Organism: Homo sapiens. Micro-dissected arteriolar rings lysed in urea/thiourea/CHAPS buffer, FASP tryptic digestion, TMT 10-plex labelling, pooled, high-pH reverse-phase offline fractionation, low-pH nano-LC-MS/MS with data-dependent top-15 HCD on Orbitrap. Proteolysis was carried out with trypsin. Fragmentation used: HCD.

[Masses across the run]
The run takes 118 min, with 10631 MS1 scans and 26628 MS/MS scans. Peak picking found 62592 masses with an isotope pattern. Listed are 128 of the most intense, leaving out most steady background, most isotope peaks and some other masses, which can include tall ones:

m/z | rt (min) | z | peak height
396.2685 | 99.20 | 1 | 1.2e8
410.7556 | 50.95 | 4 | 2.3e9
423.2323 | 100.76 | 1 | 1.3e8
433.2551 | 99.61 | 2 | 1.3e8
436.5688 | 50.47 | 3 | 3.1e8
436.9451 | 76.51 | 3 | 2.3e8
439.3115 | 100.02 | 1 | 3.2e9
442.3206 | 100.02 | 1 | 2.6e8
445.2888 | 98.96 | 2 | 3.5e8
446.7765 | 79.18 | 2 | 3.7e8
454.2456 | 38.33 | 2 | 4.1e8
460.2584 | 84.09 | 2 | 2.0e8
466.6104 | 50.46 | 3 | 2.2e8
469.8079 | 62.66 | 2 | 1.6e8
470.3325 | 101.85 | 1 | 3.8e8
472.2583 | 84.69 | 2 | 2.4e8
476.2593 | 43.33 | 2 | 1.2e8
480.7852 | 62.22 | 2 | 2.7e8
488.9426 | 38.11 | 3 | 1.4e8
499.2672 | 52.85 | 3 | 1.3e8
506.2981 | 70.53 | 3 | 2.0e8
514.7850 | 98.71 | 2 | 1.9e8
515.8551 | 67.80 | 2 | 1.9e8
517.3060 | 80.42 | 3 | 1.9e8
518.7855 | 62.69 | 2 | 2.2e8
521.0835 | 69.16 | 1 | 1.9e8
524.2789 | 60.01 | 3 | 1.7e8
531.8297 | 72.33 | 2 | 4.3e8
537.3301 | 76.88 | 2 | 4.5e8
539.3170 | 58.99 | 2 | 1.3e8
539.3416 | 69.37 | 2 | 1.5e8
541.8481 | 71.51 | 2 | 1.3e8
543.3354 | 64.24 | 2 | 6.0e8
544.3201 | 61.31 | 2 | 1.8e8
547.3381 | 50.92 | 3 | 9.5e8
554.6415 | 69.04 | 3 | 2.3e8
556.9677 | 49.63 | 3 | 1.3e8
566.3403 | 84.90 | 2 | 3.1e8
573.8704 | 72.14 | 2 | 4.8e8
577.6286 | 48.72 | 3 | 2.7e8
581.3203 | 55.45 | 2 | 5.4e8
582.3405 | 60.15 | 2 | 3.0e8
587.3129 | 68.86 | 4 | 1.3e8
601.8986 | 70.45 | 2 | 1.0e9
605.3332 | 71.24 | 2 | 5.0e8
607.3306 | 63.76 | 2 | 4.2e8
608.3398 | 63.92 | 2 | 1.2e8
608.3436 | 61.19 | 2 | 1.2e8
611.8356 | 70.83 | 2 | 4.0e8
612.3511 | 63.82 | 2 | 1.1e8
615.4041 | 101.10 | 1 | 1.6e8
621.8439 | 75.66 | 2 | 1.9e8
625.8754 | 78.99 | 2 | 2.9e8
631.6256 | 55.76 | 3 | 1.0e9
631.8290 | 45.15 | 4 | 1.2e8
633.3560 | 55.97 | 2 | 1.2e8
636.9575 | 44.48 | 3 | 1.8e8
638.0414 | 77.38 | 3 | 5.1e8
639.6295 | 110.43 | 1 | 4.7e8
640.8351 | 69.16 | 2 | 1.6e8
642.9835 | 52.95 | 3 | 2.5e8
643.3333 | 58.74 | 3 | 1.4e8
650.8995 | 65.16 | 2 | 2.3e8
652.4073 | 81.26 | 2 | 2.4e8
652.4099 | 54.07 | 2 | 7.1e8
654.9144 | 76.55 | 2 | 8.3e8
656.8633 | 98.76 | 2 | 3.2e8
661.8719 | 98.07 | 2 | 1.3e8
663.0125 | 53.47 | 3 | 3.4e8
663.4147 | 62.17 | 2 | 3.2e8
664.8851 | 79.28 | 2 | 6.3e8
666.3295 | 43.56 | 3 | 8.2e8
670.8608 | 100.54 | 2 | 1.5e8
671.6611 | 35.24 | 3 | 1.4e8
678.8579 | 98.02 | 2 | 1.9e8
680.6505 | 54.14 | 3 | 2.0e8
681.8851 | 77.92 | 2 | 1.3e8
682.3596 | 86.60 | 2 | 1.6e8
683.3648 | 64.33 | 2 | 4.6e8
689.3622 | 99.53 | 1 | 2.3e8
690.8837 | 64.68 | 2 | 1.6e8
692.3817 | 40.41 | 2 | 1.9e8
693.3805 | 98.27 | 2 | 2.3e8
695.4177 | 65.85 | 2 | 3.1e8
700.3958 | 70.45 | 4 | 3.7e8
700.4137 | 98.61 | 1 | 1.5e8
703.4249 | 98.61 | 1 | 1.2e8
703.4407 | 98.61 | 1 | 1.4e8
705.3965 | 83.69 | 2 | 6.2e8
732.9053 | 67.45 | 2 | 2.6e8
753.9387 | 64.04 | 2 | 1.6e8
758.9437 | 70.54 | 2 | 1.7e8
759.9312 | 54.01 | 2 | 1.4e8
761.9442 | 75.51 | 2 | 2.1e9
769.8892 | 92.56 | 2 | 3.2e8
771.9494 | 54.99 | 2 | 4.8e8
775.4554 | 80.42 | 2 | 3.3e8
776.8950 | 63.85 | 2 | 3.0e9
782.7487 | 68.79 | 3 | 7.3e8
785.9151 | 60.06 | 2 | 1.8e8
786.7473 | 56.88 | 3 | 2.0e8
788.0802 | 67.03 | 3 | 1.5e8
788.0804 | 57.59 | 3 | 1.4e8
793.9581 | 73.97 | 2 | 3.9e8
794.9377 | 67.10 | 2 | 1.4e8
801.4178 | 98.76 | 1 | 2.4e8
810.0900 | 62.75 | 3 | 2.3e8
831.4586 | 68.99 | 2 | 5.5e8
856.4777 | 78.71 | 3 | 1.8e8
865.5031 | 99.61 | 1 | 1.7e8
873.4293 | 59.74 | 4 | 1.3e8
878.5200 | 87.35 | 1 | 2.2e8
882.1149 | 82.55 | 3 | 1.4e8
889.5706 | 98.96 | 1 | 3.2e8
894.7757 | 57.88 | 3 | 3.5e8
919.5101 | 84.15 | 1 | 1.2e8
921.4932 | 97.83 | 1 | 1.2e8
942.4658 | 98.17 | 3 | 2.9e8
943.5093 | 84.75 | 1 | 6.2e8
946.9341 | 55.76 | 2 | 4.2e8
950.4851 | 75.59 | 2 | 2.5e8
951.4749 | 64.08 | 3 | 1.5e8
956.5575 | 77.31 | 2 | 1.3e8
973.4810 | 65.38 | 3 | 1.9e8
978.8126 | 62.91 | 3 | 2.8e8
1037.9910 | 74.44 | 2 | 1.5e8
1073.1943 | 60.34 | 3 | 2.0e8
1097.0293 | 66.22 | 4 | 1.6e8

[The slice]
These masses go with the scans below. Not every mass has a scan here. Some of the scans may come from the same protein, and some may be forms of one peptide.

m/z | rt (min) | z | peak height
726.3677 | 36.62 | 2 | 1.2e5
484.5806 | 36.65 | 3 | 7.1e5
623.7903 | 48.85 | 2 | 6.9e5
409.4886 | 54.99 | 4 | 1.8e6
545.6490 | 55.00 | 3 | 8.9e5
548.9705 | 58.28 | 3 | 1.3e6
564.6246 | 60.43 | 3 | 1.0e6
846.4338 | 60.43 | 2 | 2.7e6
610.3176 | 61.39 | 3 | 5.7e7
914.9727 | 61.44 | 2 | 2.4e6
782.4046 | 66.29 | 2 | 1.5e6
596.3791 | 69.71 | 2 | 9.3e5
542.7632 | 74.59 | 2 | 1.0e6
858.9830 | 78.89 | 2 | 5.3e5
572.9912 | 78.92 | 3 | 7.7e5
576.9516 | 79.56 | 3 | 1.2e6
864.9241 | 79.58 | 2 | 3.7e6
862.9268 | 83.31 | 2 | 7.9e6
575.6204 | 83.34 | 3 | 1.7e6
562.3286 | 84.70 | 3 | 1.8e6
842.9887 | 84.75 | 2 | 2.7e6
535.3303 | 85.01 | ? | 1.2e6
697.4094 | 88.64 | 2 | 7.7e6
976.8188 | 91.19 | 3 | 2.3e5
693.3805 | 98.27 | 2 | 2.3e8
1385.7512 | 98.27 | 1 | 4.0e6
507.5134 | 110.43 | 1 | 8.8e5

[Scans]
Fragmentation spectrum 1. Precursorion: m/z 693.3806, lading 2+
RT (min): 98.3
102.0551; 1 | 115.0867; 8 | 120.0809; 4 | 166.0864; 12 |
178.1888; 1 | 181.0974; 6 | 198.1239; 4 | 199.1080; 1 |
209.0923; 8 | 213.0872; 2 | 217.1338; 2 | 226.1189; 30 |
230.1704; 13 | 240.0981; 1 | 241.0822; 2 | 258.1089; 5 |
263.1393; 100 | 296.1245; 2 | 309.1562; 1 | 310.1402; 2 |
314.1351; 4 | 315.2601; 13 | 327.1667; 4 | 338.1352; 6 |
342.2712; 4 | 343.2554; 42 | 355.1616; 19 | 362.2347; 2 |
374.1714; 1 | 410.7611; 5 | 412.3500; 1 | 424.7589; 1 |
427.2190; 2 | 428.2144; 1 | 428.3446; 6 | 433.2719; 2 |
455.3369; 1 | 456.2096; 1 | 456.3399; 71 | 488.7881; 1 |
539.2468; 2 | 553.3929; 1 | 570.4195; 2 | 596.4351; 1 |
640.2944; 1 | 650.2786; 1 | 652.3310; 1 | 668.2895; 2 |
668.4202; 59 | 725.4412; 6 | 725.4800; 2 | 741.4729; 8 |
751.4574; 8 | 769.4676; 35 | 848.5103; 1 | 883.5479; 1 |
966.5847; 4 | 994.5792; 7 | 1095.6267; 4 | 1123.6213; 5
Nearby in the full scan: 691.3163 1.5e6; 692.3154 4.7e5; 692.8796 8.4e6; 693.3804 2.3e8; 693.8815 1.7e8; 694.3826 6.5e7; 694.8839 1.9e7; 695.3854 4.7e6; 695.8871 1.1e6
Interpretation: [TMT6plex]-ILPDTPQEPF
Assignment confidence: 0.99
From: Collagen alpha-1(XIV) chain (COL14A1, Q05707)
Marked peaks: 102.0551: Imm-E, 120.0809: Imm-F, 166.0864: y1, 181.0974: internal TP-H2O, 198.1239: internal PQ-CO, 199.1080: internal TP, 213.0872: internal PD, 226.1189: internal PQ, 230.1704: tag ion, 240.0981: internal QE-H2O, 258.1089: internal QE, 263.1393: y2, 296.1245: internal PDT-H2O, 309.1562: internal TPQ-H2O, 314.1351: internal PDT, 315.2601: a1, 327.1667: internal TPQ, 343.2554: b1, 355.1616: internal PQE, 374.1714: y3-H2O, 427.2190: internal LPDT, 428.3446: a2, 456.2096: internal TPQE, 456.3399: b2, 539.2468: internal PDTPQ, 553.3929: b3, 668.2895: internal PDTPQE, 668.4202: b4, 741.4729: a5, 751.4574: b5-H2O, 769.4676: b5, 848.5103: b6-H2O, 966.5847: a7, 994.5792: b7, 1095.6267: a8, 1123.6213: b8

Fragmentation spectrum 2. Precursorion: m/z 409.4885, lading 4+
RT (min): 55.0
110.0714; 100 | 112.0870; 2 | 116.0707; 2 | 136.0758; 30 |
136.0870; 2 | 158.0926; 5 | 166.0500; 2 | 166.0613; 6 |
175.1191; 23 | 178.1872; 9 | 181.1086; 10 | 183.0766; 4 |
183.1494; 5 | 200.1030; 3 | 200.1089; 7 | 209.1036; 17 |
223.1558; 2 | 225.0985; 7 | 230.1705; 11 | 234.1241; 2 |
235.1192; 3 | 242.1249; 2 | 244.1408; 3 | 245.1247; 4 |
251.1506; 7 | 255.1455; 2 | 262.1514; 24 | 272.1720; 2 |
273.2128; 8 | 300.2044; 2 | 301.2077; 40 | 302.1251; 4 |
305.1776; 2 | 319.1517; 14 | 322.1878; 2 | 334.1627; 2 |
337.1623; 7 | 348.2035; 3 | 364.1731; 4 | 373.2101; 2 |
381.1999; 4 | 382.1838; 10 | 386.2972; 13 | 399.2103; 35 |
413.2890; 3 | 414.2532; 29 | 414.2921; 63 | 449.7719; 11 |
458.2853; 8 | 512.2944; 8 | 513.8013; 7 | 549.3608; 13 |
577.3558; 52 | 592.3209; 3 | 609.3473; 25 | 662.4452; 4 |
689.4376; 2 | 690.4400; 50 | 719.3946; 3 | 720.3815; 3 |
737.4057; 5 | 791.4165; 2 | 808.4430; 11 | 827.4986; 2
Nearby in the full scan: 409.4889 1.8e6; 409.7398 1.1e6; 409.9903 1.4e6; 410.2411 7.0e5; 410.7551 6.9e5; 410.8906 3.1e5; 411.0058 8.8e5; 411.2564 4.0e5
Interpretation: [TMT6plex]-ALYIHAQPLHSR
Assignment confidence: 0.99
From: Caspase recruitment domain-containing protein 19 (CARD19, Q96LW7)
Marked peaks: 110.0714: Imm-H, 112.0870: Imm-R-NH3, 136.0758: Imm-Y, 158.0926: y1-NH3, 175.1191: y1, 181.1086: internal HA-CO, 200.1030: internal AQ, 200.1089: y3^2, 209.1036: internal HA, 223.1558: internal IH-CO, 225.0985: internal HS, 230.1705: tag ion, 244.1408: y2-H2O, 245.1247: y2-NH3, 251.1506: internal IH, 262.1514: y2, 273.2128: a1, 301.2077: b1, 305.1776: y5^2, 322.1878: internal IHA, 337.1623: internal HAQ, 348.2035: internal PLH, 381.1999: y3-H2O, 382.1838: y3-NH3, 386.2972: a2, 399.2103: y3, 414.2532: b5^2, 414.2921: b2, 449.7719: b6^2, 512.2944: y4, 513.8013: b7^2, 549.3608: a3, 577.3558: b3, 592.3209: y5-NH3, 609.3473: y5, 662.4452: a4, 690.4400: b4, 719.3946: y6-H2O, 720.3815: y6-NH3, 737.4057: y6, 791.4165: y7-NH3, 808.4430: y7, 827.4986: b5

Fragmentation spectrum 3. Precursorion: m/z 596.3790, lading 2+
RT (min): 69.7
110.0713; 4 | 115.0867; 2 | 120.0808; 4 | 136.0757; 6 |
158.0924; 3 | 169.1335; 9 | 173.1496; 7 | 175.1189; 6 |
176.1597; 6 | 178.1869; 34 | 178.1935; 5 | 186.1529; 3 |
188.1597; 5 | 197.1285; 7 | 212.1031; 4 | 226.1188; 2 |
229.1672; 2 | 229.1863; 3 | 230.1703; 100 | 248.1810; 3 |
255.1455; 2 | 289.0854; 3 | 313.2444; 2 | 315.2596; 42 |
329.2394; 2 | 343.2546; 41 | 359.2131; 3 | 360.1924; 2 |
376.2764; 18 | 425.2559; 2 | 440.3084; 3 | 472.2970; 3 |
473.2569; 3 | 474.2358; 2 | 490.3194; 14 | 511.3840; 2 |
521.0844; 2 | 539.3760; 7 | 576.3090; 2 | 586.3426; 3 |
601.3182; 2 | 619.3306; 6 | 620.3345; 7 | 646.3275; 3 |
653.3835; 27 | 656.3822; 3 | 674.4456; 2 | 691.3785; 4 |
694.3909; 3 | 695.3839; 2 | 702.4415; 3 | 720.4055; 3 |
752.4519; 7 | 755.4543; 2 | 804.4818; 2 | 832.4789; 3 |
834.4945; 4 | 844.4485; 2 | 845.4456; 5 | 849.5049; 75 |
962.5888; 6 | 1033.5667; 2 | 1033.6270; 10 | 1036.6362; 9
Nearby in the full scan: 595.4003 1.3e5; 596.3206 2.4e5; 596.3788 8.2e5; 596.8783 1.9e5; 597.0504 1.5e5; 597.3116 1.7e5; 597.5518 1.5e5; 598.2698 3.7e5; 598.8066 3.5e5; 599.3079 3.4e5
Interpretation: [TMT6plex]-IPVYGGK[TMT6plex]
Assignment confidence: 0.95
From: Collagen alpha-1(XIV) chain (COL14A1, Q05707)
Marked peaks: 136.0757: Imm-Y, 169.1335: internal PV-CO, 197.1285: internal PV, 230.1703: tag ion, 315.2596: a1, 343.2546: b1, 360.1924: internal PVY, 376.2764: y1, 425.2559: y6^2, 440.3084: b2, 474.2358: internal PVYGG, 490.3194: y3, 511.3840: a3, 539.3760: b3, 653.3835: y4, 674.4456: a4, 702.4415: b4, 752.4519: y5, 832.4789: y6-NH3, 849.5049: y6

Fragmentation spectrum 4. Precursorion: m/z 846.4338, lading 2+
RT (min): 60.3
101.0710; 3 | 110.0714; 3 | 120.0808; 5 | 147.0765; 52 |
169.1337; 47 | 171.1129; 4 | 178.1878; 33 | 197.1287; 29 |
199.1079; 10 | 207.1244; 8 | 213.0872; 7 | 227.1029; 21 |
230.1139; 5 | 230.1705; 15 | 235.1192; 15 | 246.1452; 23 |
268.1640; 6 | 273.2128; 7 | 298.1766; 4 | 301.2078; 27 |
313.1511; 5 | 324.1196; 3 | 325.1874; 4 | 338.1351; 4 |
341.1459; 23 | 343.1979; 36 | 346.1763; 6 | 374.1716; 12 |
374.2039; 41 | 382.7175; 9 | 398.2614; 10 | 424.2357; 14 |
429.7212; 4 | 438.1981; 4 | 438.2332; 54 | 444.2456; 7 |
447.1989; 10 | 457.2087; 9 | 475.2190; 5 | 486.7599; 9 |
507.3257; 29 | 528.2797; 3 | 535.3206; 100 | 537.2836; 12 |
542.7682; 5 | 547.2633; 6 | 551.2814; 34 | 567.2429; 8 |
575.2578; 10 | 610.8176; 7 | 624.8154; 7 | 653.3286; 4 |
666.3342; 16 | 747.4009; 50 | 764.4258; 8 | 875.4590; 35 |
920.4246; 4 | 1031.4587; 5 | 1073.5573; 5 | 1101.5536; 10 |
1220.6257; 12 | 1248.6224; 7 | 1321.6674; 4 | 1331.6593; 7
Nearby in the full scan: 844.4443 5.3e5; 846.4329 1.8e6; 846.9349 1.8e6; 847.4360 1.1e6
Interpretation: [TMT6plex]-APHPDQPEFTPVQ
Assignment confidence: 0.99
From: Collagen alpha-1(XIV) chain (COL14A1, Q05707)
Marked peaks: 101.0710: Imm-Q, 110.0714: Imm-H, 120.0808: Imm-F, 147.0765: y1, 169.1337: internal PV-CO, 171.1129: internal TP-CO, 197.1287: internal PV, 199.1079: internal TP, 207.1244: internal PH-CO, 213.0872: internal PD, 227.1029: internal PE, 230.1705: tag ion, 235.1192: internal PH, 246.1452: y2, 273.2128: a1, 298.1766: internal TPV, 301.2078: b1, 325.1874: y3-H2O, 341.1459: internal PDQ, 343.1979: y3, 346.1763: internal FTP, 374.1716: internal PEF, 398.2614: b2, 429.7212: b6-NH3^2, 438.1981: internal PDQP, 438.2332: b6^2, 444.2456: y4, 447.1989: internal PHPD, 475.2190: internal PEFT, 486.7599: b7^2, 507.3257: a3, 535.3206: b3, 542.7682: b8-NH3^2, 551.2814: b8^2, 567.2429: internal PDQPE, 575.2578: internal PHPDQ, 624.8154: b9^2, 666.3342: b10-H2O^2, 747.4009: b5, 875.4590: b6, 1073.5573: a8, 1101.5536: b8, 1220.6257: a9, 1248.6224: b9, 1331.6593: b10-H2O

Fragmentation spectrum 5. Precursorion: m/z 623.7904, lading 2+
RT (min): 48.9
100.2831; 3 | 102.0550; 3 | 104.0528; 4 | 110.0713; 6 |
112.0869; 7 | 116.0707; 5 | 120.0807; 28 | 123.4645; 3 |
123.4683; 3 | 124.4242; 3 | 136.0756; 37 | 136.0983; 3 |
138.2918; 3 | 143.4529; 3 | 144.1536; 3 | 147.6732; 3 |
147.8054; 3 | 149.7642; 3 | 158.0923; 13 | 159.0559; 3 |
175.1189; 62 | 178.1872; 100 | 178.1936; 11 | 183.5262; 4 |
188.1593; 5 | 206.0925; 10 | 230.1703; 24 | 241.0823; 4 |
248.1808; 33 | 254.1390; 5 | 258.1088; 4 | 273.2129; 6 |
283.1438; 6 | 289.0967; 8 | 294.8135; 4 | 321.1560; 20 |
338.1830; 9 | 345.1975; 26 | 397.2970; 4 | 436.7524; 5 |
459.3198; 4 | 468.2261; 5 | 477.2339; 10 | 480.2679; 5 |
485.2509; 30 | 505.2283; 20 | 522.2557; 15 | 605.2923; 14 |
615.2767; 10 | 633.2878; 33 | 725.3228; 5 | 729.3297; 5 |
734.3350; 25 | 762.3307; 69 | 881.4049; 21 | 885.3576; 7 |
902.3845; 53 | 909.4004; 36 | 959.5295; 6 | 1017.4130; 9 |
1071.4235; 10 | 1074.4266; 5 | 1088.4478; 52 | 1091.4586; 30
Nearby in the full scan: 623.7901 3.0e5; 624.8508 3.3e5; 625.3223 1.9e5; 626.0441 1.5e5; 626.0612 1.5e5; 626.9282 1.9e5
Interpretation: [TMT6plex]-DC[Carbamidomethyl]QEFYR
Assignment confidence: 0.99
From: Caspase recruitment domain-containing protein 19 (CARD19, Q96LW7)
Marked peaks: 102.0550: Imm-E, 112.0869: Imm-R-NH3, 120.0807: Imm-F, 136.0756: Imm-Y, 158.0923: y1-NH3, 175.1189: y1, 230.1703: tag ion, 258.1088: internal QE, 289.0967: internal C[Carbamidomethyl]Q, 321.1560: y2-NH3, 338.1830: y2, 345.1975: b1, 468.2261: y3-NH3, 477.2339: a2, 485.2509: y3, 505.2283: b2, 605.2923: a3, 615.2767: p-NH3^2, 633.2878: b3, 725.3228: y5-NH3, 734.3350: a4, 762.3307: b4, 881.4049: a5, 885.3576: y6-NH3, 902.3845: y6, 909.4004: b5

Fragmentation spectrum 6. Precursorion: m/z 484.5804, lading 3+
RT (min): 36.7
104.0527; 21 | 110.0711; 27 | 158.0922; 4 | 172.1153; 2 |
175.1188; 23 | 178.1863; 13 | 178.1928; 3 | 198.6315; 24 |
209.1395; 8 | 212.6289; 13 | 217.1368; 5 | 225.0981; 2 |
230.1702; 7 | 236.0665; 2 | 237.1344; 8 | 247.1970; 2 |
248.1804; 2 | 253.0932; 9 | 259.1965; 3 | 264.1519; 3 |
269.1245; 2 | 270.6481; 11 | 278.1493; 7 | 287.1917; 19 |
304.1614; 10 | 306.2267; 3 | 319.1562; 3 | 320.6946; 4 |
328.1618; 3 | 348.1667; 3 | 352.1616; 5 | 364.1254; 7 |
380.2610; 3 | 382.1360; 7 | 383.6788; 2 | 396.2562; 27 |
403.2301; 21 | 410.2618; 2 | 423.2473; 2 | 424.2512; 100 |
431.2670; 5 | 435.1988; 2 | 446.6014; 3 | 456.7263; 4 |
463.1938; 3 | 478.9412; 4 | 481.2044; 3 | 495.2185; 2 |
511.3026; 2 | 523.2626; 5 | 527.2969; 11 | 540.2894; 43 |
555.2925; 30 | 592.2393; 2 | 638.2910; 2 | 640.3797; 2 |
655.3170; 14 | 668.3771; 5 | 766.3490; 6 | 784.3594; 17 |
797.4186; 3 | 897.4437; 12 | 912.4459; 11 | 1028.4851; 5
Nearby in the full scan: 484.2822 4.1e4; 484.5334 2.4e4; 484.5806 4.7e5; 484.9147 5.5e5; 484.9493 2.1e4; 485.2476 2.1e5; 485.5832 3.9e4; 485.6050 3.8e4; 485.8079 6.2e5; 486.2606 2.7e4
Interpretation: [TMT6plex]-GHMLEN[Deamidated]HVER
Assignment confidence: 0.99
From: Inter-alpha-trypsin inhibitor heavy chain H1 (ITIH1, P19827)
Marked peaks: 104.0527: Imm-M, 110.0711: Imm-H, 158.0922: y1-NH3, 175.1188: y1, 209.1395: internal HV-CO, 212.6289: b2^2, 225.0981: internal N[Deamidated]H-CO, 230.1702: tag ion, 237.1344: internal HV, 253.0932: internal N[Deamidated]H, 259.1965: a1, 270.6481: y4^2, 278.1493: b3^2, 287.1917: b1, 304.1614: y2, 319.1562: y5-H2O^2, 328.1618: y5^2, 352.1616: internal N[Deamidated]HV, 364.1254: internal EN[Deamidated]H-H2O, 382.1360: internal EN[Deamidated]H, 383.6788: y6-H2O^2, 396.2562: a2, 403.2301: y3, 424.2512: b2, 456.7263: b6^2, 481.2044: internal EN[Deamidated]HV, 495.2185: internal LEN[Deamidated]H, 523.2626: y4-NH3, 527.2969: a3, 540.2894: y4, 555.2925: b3, 638.2910: y5-NH3, 640.3797: a4, 655.3170: y5, 668.3771: b4, 766.3490: y6-H2O, 784.3594: y6, 797.4186: b5, 897.4437: y7, 912.4459: b6, 1028.4851: y8

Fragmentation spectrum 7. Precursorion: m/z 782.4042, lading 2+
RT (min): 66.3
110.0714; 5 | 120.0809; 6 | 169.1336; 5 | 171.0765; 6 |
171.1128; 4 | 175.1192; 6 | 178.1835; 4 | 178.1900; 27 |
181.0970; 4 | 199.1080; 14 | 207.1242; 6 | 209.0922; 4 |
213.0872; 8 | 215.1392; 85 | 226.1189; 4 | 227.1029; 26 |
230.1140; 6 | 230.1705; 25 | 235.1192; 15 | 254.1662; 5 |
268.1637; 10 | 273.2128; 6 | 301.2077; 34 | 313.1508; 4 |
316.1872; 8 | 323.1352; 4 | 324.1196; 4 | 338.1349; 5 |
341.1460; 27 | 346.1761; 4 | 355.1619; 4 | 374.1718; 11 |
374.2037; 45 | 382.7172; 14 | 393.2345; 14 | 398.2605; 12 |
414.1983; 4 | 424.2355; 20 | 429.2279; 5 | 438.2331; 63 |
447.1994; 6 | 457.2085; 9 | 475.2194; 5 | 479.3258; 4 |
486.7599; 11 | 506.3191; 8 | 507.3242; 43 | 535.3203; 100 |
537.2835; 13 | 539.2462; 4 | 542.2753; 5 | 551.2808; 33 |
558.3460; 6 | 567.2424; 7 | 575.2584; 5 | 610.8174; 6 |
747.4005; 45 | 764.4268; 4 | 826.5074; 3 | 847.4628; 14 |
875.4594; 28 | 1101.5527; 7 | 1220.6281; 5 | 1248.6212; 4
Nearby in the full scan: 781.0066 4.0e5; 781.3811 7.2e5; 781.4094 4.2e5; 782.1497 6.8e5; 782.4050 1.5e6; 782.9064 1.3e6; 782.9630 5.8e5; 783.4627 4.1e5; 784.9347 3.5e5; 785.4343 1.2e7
Relative to scan 4, this peptide measures about 128.06 Da lighter. Shared peaks include that scan's b3, b5, b6, b6^2, b7^2, b8, b8^2 and b9. Shifted by that mass: scan 4's y3 to 215.1392 (y2 here), y4 to 316.1872 (y3 here).
Interpretation: [TMT6plex]-APHPDQPEFTPV
Assignment confidence: 0.99
From: Collagen alpha-1(XIV) chain (COL14A1, Q05707)
Marked peaks: 110.0714: Imm-H, 120.0809: Imm-F, 171.1128: internal TP-CO, 181.0970: internal TP-H2O, 199.1080: internal TP, 207.1242: internal PH-CO, 209.0922: internal PE-H2O, 213.0872: internal PD, 215.1392: y2, 226.1189: internal QP, 227.1029: internal PE, 230.1705: tag ion, 235.1192: internal PH, 273.2128: a1, 301.2077: b1, 316.1872: y3, 341.1460: internal PDQ, 346.1761: internal FTP, 355.1619: internal QPE, 374.1718: internal PEF, 398.2605: b2, 429.2279: b6-H2O^2, 438.2331: b6^2, 447.1994: internal PHPD, 475.2194: internal PEFT, 486.7599: b7^2, 507.3242: a3, 535.3203: b3, 542.2753: b8-H2O^2, 551.2808: b8^2, 567.2424: internal PDQPE, 575.2584: internal PHPDQ, 747.4005: b5, 847.4628: a6, 875.4594: b6, 1101.5527: b8, 1220.6281: a9, 1248.6212: b9

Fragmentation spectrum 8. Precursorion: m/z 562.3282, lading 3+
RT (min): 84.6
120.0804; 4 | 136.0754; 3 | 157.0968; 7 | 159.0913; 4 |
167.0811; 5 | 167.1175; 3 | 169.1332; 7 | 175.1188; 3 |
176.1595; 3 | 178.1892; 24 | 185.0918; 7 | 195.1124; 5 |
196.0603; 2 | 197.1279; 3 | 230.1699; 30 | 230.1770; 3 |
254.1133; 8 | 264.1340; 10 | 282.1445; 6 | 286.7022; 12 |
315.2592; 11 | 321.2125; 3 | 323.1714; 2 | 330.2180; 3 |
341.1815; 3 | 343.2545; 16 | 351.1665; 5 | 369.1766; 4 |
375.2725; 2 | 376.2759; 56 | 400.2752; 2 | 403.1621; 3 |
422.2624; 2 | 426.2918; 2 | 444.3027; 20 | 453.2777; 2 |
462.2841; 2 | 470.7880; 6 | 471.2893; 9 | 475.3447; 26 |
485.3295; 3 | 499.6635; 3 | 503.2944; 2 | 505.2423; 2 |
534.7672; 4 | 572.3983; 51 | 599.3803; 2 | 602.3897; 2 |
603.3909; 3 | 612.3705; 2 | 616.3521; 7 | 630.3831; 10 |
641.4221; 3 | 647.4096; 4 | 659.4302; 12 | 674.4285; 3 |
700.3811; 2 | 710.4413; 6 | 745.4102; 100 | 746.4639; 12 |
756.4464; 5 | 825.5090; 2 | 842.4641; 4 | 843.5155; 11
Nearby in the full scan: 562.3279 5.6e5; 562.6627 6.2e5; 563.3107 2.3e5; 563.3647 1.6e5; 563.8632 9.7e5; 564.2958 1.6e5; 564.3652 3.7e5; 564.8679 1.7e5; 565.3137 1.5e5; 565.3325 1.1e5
Interpretation: [TMT6plex]-ITWDPPSSPVK[TMT6plex]
Assignment confidence: 0.99
From: Collagen alpha-1(XIV) chain (COL14A1, Q05707)
Marked peaks: 157.0968: internal PS-CO, 159.0913: Imm-W, 167.0811: internal PS-H2O, 167.1175: internal PP-CO, 169.1332: internal PV-CO, 185.0918: internal PS, 195.1124: internal PP, 197.1279: internal PV, 230.1699: tag ion, 264.1340: internal PPS-H2O, 282.1445: internal PPS, 286.7022: y3^2, 315.2592: a1, 321.2125: y4-H2O^2, 330.2180: y4^2, 343.2545: b1, 369.1766: internal PPSS, 376.2759: y1, 403.1621: internal TWD, 422.2624: y6^2, 426.2918: b2-H2O, 444.3027: b2, 470.7880: y7^2, 475.3447: y2, 572.3983: y3, 602.3897: a3, 612.3705: b3-H2O, 630.3831: b3, 641.4221: y4-H2O, 659.4302: y4, 745.4102: b4, 746.4639: y5, 825.5090: y6-H2O, 842.4641: b5, 843.5155: y6

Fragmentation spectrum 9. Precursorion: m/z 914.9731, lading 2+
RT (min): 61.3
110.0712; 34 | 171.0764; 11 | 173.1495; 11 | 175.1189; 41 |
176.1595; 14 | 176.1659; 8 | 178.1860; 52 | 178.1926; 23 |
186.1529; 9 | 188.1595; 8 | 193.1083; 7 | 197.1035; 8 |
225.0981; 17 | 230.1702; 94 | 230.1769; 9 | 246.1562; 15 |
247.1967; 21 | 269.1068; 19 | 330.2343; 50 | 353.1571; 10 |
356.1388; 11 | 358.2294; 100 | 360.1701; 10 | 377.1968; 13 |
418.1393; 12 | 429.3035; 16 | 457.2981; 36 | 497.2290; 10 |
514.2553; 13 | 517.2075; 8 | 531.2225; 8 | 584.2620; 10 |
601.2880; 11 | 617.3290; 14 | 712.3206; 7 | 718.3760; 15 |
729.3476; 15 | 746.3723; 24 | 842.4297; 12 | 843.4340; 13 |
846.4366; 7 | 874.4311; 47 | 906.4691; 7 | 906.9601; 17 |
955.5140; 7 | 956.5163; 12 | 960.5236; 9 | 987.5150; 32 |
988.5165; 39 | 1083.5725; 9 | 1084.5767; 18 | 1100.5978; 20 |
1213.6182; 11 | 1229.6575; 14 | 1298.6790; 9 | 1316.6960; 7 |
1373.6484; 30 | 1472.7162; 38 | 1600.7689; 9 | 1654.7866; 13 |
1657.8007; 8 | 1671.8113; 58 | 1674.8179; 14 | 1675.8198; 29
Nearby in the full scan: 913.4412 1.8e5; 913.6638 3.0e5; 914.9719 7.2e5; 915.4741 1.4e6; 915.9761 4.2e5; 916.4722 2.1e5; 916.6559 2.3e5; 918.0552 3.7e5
Interpretation: [TMT6plex]-QVC[Carbamidomethyl]EQLIQSHMAR
Assignment confidence: 0.99
From: Collagen alpha-1(XIV) chain (COL14A1, Q05707)
Marked peaks: 110.0712: Imm-H, 175.1189: y1, 197.1035: internal SH-CO, 225.0981: internal SH, 230.1702: tag ion, 246.1562: y2, 269.1068: internal HM, 330.2343: a1, 353.1571: internal QSH, 356.1388: internal SHM, 358.2294: b1, 360.1701: y3-NH3, 377.1968: y3, 418.1393: internal C[Carbamidomethyl]EQ, 429.3035: a2, 457.2981: b2, 497.2290: y4-NH3, 514.2553: y4, 517.2075: internal VC[Carbamidomethyl]EQ, 531.2225: internal C[Carbamidomethyl]EQL, 584.2620: y5-NH3, 601.2880: y5, 617.3290: b3, 712.3206: y6-NH3, 718.3760: a4, 729.3476: y6, 746.3723: b4, 842.4297: y7, 846.4366: a5, 874.4311: b5, 955.5140: y8, 987.5150: b6, 988.5165: b6 13C, 1083.5725: y9, 1100.5978: b7

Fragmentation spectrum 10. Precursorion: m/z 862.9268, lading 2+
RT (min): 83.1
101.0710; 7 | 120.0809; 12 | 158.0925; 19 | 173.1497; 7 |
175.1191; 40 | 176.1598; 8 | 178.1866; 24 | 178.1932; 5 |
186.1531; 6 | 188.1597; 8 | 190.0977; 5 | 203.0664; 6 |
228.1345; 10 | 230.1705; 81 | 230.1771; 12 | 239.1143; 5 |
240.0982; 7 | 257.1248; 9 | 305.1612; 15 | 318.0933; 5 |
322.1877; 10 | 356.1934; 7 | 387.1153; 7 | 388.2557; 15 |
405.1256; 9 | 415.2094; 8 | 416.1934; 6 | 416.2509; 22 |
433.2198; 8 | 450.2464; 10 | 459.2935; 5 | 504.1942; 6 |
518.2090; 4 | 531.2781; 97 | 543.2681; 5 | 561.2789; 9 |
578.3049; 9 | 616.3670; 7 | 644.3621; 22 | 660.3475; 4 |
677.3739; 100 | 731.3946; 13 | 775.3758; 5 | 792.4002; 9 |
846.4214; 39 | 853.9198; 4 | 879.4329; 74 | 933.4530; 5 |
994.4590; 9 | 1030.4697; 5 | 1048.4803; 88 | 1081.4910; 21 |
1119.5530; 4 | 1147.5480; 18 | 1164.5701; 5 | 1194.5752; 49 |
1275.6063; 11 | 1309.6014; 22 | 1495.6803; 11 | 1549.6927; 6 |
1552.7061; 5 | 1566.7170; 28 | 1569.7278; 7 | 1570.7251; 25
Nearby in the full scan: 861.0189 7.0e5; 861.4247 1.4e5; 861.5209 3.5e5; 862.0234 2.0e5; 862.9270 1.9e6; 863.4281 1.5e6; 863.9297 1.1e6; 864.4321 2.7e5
Interpretation: [TMT6plex]-WDISDSDVQQFR
Assignment confidence: 0.99
From: Collagen alpha-1(XIV) chain (COL14A1, Q05707)
Marked peaks: 101.0710: Imm-Q, 120.0809: Imm-F, 158.0925: y1-NH3, 175.1191: y1, 203.0664: internal SD, 228.1345: internal VQ, 230.1705: tag ion, 257.1248: internal QQ, 305.1612: y2-NH3, 318.0933: internal DSD, 322.1877: y2, 356.1934: internal VQQ, 388.2557: a1, 405.1256: internal SDSD, 416.2509: b1, 433.2198: y3-NH3, 450.2464: y3, 531.2781: b2, 561.2789: y4-NH3, 578.3049: y4, 616.3670: a3, 644.3621: b3, 660.3475: y5-NH3, 677.3739: y5, 731.3946: b4, 775.3758: y6-NH3, 792.4002: y6, 846.4214: b5, 853.9198: p-H2O^2, 879.4329: y7, 933.4530: b6, 994.4590: y8, 1030.4697: b7-H2O, 1048.4803: b7, 1081.4910: y9, 1119.5530: a8, 1147.5480: b8, 1194.5752: y10, 1275.6063: b9, 1309.6014: y11

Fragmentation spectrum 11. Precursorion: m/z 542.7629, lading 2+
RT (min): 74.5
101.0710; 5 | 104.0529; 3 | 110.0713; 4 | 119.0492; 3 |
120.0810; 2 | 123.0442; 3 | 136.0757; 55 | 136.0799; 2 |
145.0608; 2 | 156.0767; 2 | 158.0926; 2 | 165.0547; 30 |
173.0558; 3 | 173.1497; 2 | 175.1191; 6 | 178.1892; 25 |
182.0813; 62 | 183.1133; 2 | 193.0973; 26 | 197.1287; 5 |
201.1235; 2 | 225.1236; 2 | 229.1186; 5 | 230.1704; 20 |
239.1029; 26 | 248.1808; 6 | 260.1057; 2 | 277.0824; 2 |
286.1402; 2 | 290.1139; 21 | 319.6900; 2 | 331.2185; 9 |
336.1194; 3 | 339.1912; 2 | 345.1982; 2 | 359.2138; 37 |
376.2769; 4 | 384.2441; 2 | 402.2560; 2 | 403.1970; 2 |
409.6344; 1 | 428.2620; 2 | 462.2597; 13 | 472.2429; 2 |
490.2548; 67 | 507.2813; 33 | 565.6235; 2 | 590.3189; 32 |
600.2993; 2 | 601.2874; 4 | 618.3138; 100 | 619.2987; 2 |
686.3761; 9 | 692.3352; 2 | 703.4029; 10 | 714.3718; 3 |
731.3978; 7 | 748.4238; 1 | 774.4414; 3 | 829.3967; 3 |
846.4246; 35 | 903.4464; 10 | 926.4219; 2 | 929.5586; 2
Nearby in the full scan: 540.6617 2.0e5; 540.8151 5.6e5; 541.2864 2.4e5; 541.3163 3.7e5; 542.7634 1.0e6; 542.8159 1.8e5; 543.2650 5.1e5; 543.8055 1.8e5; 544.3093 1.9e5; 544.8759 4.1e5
Interpretation: [TMT6plex]-EMQLDGY
Assignment confidence: 0.99
From: Collagen alpha-1(XIV) chain (COL14A1, Q05707)
Marked peaks: 101.0710: Imm-Q, 104.0529: Imm-M, 136.0757: Imm-Y, 145.0608: internal DG-CO, 173.0558: internal DG, 182.0813: y1, 201.1235: internal LD-CO, 229.1186: internal LD, 230.1704: tag ion, 239.1029: y2, 260.1057: internal MQ, 286.1402: internal LDG, 331.2185: a1, 336.1194: y3-H2O, 359.2138: b1, 462.2597: a2, 472.2429: b2-H2O, 490.2548: b2, 590.3189: a3, 600.2993: b3-H2O, 601.2874: b3-NH3, 618.3138: b3, 703.4029: a4, 714.3718: b4-NH3, 731.3978: b4, 829.3967: b5-NH3, 846.4246: b5, 903.4464: b6

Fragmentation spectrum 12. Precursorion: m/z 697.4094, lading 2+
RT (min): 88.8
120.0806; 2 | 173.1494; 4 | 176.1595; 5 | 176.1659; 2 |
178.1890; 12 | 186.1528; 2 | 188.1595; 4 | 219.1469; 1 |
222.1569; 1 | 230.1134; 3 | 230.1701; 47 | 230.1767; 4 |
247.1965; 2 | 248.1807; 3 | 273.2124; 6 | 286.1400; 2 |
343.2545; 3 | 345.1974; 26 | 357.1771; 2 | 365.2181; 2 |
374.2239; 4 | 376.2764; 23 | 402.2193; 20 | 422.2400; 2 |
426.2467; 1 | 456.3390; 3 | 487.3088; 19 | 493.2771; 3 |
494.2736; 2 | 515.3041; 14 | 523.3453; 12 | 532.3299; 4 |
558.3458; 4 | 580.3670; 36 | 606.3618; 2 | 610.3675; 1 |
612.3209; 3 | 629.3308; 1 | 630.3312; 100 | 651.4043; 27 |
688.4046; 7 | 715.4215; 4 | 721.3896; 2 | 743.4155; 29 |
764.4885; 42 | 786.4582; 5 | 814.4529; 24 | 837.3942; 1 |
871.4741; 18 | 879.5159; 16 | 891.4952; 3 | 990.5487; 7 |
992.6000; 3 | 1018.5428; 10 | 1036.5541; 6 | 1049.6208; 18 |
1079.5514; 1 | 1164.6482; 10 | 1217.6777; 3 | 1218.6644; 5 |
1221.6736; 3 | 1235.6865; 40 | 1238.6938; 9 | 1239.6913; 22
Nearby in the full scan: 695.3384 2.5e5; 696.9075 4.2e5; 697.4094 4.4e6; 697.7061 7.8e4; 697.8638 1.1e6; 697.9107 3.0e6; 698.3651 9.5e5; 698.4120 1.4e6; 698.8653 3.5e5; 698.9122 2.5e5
Interpretation: [TMT6plex]-DGIDLAGFK[TMT6plex]
Assignment confidence: 0.99
From: Collagen alpha-1(XIV) chain (COL14A1, Q05707)
Marked peaks: 120.0806: Imm-F, 230.1701: tag ion, 286.1400: internal GID, 345.1974: b1, 357.1771: internal DLAG, 374.2239: a2, 376.2764: y1, 402.2193: b2, 487.3088: a3, 515.3041: b3, 523.3453: y2, 580.3670: y3, 612.3209: b4-H2O, 630.3312: b4, 651.4043: y4, 688.4046: p-H2O^2, 715.4215: a5, 743.4155: b5, 764.4885: y5, 786.4582: a6, 814.4529: b6, 871.4741: b7, 879.5159: y6, 990.5487: a8, 992.6000: y7, 1018.5428: b8, 1049.6208: y8

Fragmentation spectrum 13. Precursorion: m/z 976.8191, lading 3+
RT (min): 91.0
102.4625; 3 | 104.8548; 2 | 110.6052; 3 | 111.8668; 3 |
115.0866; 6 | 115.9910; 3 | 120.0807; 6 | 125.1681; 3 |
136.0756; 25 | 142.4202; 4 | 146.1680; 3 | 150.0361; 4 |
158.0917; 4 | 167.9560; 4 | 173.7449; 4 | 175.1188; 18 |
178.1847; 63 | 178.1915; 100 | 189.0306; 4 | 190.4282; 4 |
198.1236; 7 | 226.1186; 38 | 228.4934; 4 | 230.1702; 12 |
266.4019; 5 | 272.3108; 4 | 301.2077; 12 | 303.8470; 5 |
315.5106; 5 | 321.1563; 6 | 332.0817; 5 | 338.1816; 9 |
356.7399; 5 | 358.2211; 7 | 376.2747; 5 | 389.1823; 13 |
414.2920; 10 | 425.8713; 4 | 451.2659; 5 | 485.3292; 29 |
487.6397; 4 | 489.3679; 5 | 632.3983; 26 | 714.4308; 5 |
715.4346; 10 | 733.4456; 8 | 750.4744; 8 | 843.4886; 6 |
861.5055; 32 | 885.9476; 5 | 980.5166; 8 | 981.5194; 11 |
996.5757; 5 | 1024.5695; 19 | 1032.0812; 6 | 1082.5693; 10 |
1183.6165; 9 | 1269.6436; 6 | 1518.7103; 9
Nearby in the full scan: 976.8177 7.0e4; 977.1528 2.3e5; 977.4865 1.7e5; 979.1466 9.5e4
Interpretation: [TMT6plex]-AIAFTQYPQYSC[Carbamidomethyl]STTGSSLNAIYR
Assignment confidence: 0.99
From: Ferrochelatase, mitochondrial (FECH, P22830)
Marked peaks: 120.0807: Imm-F, 136.0756: Imm-Y, 158.0917: y1-NH3, 175.1188: y1, 230.1702: tag ion, 301.2077: b1, 321.1563: y2-NH3, 338.1816: y2, 389.1823: internal QYP, 414.2920: b2, 451.2659: y3, 485.3292: b3, 632.3983: b4, 715.4346: b5-H2O, 733.4456: b5, 843.4886: b6-H2O, 861.5055: b6, 980.5166: y9, 996.5757: a7, 1024.5695: b7, 1269.6436: y12

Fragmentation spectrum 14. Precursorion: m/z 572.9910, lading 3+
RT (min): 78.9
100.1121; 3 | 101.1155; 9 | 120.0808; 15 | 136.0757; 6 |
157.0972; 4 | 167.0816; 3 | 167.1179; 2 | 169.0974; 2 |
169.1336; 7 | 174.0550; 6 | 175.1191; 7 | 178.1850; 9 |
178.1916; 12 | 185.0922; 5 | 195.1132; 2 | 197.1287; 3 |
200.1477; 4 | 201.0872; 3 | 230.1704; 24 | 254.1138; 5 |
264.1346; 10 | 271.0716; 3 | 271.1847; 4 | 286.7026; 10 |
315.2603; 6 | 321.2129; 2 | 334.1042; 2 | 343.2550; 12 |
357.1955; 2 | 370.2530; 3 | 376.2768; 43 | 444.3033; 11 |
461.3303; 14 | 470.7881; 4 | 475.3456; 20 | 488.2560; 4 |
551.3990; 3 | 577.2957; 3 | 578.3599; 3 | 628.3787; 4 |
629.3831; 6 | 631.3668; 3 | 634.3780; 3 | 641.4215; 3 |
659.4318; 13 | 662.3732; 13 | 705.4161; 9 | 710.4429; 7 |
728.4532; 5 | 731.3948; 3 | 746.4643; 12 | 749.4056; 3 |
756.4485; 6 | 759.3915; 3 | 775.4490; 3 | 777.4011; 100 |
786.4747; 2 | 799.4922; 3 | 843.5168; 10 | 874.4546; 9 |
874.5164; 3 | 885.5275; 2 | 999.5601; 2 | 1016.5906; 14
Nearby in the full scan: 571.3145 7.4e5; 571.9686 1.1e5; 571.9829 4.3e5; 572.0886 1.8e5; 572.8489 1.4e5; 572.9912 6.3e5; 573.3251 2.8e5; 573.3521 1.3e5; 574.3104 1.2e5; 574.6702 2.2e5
Compared with scan 8, this peptide measures about 31.99 Da heavier. The peaks in common include that scan's b2, y1, y2, y3^2, y4, y5, y6 and y7^2. Moved by the same mass: that scan's b3 to 662.3732, b4 to 777.4011, b5 to 874.4546.
Interpretation: [TMT6plex]-ITW[Dioxidation]DPPSSPVK[TMT6plex]
Assignment confidence: 0.90
From: Collagen alpha-1(XIV) chain (COL14A1, Q05707)
Marked peaks: 157.0972: internal PS-CO, 167.0816: internal PS-H2O, 167.1179: internal PP-CO, 169.1336: internal PV-CO, 185.0922: internal PS, 195.1132: internal PP, 197.1287: internal PV, 230.1704: tag ion, 286.7026: y3^2, 315.2603: a1, 321.2129: y4-H2O^2, 334.1042: internal W[Dioxidation]D, 343.2550: b1, 376.2768: y1, 444.3033: b2, 470.7881: y7^2, 475.3456: y2, 634.3780: a3, 641.4215: y4-H2O, 659.4318: y4, 662.3732: b3, 728.4532: y5-H2O, 746.4643: y5, 749.4056: a4, 759.3915: b4-H2O, 777.4011: b4, 843.5168: y6, 874.4546: b5

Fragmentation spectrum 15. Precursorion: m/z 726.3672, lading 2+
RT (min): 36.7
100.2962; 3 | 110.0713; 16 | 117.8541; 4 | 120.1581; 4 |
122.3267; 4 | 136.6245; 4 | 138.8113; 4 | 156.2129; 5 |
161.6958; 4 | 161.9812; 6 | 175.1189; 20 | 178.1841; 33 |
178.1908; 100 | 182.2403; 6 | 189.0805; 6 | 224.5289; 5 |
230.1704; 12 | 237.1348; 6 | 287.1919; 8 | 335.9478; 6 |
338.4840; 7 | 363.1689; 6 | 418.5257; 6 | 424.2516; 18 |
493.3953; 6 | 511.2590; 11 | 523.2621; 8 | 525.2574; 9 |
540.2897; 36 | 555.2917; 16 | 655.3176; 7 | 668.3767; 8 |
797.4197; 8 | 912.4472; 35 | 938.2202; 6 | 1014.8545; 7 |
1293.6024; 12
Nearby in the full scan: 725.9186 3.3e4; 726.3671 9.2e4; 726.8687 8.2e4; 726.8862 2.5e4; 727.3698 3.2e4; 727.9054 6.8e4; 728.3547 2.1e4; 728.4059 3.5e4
Same neutral mass as scan 6, at another charge and at about the same time. The peaks in common include that scan's b2, b3, b4, b5, b6, y1, y4 and y5.
Interpretation: [TMT6plex]-GHMLEN[Deamidated]HVER
Assignment confidence: 0.99
From: Inter-alpha-trypsin inhibitor heavy chain H1 (ITIH1, P19827)
Marked peaks: 110.0713: Imm-H, 175.1189: y1, 230.1704: tag ion, 237.1348: internal HV, 287.1919: b1, 424.2516: b2, 523.2621: y4-NH3, 525.2574: b7^2, 540.2897: y4, 555.2917: b3, 655.3176: y5, 668.3767: b4, 797.4197: b5, 912.4472: b6

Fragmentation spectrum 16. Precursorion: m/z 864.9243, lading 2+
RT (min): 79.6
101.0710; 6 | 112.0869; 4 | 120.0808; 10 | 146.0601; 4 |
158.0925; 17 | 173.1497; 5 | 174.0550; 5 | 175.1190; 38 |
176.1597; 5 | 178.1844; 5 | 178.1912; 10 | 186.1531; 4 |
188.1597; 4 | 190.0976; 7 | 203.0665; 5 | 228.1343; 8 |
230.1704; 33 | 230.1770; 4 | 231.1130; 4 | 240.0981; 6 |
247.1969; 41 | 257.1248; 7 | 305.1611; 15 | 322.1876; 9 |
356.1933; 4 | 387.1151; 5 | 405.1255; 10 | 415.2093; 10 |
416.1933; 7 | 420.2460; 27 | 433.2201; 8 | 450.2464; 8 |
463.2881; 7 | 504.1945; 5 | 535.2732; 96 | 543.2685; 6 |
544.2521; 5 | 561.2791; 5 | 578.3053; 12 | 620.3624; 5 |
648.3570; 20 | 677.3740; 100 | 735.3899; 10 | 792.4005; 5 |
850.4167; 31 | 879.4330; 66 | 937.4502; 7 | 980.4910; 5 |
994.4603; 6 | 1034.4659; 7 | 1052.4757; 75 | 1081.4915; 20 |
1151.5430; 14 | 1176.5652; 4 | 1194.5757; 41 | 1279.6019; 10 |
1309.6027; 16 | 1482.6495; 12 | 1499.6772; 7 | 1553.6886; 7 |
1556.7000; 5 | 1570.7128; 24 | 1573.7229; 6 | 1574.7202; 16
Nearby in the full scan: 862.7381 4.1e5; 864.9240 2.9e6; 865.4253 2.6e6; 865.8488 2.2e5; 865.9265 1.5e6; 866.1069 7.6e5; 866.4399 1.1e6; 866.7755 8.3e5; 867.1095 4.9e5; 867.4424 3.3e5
Compared with scan 10, the neutral mass is about 4.00 Da heavier. Shared peaks include scan 10's y4, y5, y6, y7, y8, y9, y10 and y11. Moved by the same mass: that scan's b1 to 420.2460, b2 to 535.2732, b3 to 648.3570, b4 to 735.3899, b5 to 850.4167.
Interpretation: [TMT6plex]-W[Trp->Kynurenin]DISDSDVQQFR
Assignment confidence: 0.90
From: Collagen alpha-1(XIV) chain (COL14A1, Q05707)
Marked peaks: 101.0710: Imm-Q, 112.0869: Imm-R-NH3, 120.0808: Imm-F, 158.0925: y1-NH3, 175.1190: y1, 203.0665: internal SD, 228.1343: internal VQ, 230.1704: tag ion, 257.1248: internal QQ, 305.1611: y2-NH3, 322.1876: y2, 356.1933: internal VQQ, 405.1255: internal SDSD, 420.2460: b1, 433.2201: y3-NH3, 450.2464: y3, 535.2732: b2, 561.2791: y4-NH3, 578.3053: y4, 620.3624: a3, 648.3570: b3, 677.3740: y5, 735.3899: b4, 792.4005: y6, 850.4167: b5, 879.4330: y7, 937.4502: b6, 994.4603: y8, 1034.4659: b7-H2O, 1052.4757: b7, 1081.4915: y9, 1151.5430: b8, 1176.5652: y10-H2O, 1194.5757: y10, 1279.6019: b9, 1309.6027: y11

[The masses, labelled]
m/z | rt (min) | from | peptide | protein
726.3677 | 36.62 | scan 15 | [TMT6plex]-GHMLEN[Deamidated]HVER | ITIH1
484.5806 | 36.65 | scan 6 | [TMT6plex]-GHMLEN[Deamidated]HVER | ITIH1
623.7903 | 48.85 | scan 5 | [TMT6plex]-DC[Carbamidomethyl]QEFYR | CARD19
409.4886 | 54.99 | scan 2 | [TMT6plex]-ALYIHAQPLHSR | CARD19
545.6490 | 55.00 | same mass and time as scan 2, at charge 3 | [TMT6plex]-ALYIHAQPLHSR | CARD19
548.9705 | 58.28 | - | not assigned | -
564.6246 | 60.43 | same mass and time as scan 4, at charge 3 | [TMT6plex]-APHPDQPEFTPVQ | COL14A1
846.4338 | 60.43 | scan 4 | [TMT6plex]-APHPDQPEFTPVQ | COL14A1
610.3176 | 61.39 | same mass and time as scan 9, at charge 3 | [TMT6plex]-QVC[Carbamidomethyl]EQLIQSHMAR | COL14A1
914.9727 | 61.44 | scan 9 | [TMT6plex]-QVC[Carbamidomethyl]EQLIQSHMAR | COL14A1
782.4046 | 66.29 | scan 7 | [TMT6plex]-APHPDQPEFTPV | COL14A1
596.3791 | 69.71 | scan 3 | [TMT6plex]-IPVYGGK[TMT6plex] | COL14A1
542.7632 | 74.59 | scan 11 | [TMT6plex]-EMQLDGY | COL14A1
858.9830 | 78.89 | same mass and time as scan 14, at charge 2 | [TMT6plex]-ITW[Dioxidation]DPPSSPVK[TMT6plex] | COL14A1
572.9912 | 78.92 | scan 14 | [TMT6plex]-ITW[Dioxidation]DPPSSPVK[TMT6plex] | COL14A1
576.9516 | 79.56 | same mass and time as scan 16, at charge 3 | [TMT6plex]-W[Trp->Kynurenin]DISDSDVQQFR | COL14A1
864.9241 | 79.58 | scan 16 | [TMT6plex]-W[Trp->Kynurenin]DISDSDVQQFR | COL14A1
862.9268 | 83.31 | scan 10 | [TMT6plex]-WDISDSDVQQFR | COL14A1
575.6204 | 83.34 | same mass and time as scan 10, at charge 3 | [TMT6plex]-WDISDSDVQQFR | COL14A1
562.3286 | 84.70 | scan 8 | [TMT6plex]-ITWDPPSSPVK[TMT6plex] | COL14A1
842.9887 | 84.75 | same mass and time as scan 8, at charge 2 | [TMT6plex]-ITWDPPSSPVK[TMT6plex] | COL14A1
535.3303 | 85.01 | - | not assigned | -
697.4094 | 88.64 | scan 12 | [TMT6plex]-DGIDLAGFK[TMT6plex] | COL14A1
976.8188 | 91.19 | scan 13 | [TMT6plex]-AIAFTQYPQYSC[Carbamidomethyl]STTGSSLNAIYR | FECH
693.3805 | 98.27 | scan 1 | [TMT6plex]-ILPDTPQEPF | COL14A1
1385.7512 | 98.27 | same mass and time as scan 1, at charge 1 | [TMT6plex]-ILPDTPQEPF | COL14A1
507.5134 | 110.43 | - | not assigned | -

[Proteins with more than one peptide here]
- Scans 1, 3, 4, 7, 8, 9, 10, 11, 12, 14 and 16: 9 peptides of Collagen alpha-1(XIV) chain (COL14A1, Q05707). These scans cover residues 659-665, 755-766, 847-857, 1156-1162, 1223-1231, 1294-1303, 1622-1634 and 1771-1783 of its 1796 residues.
- Scans 2 and 5: 2 peptides of Caspase recruitment domain-containing protein 19 (CARD19, Q96LW7). These scans cover residues 76-94 of its 228 residues.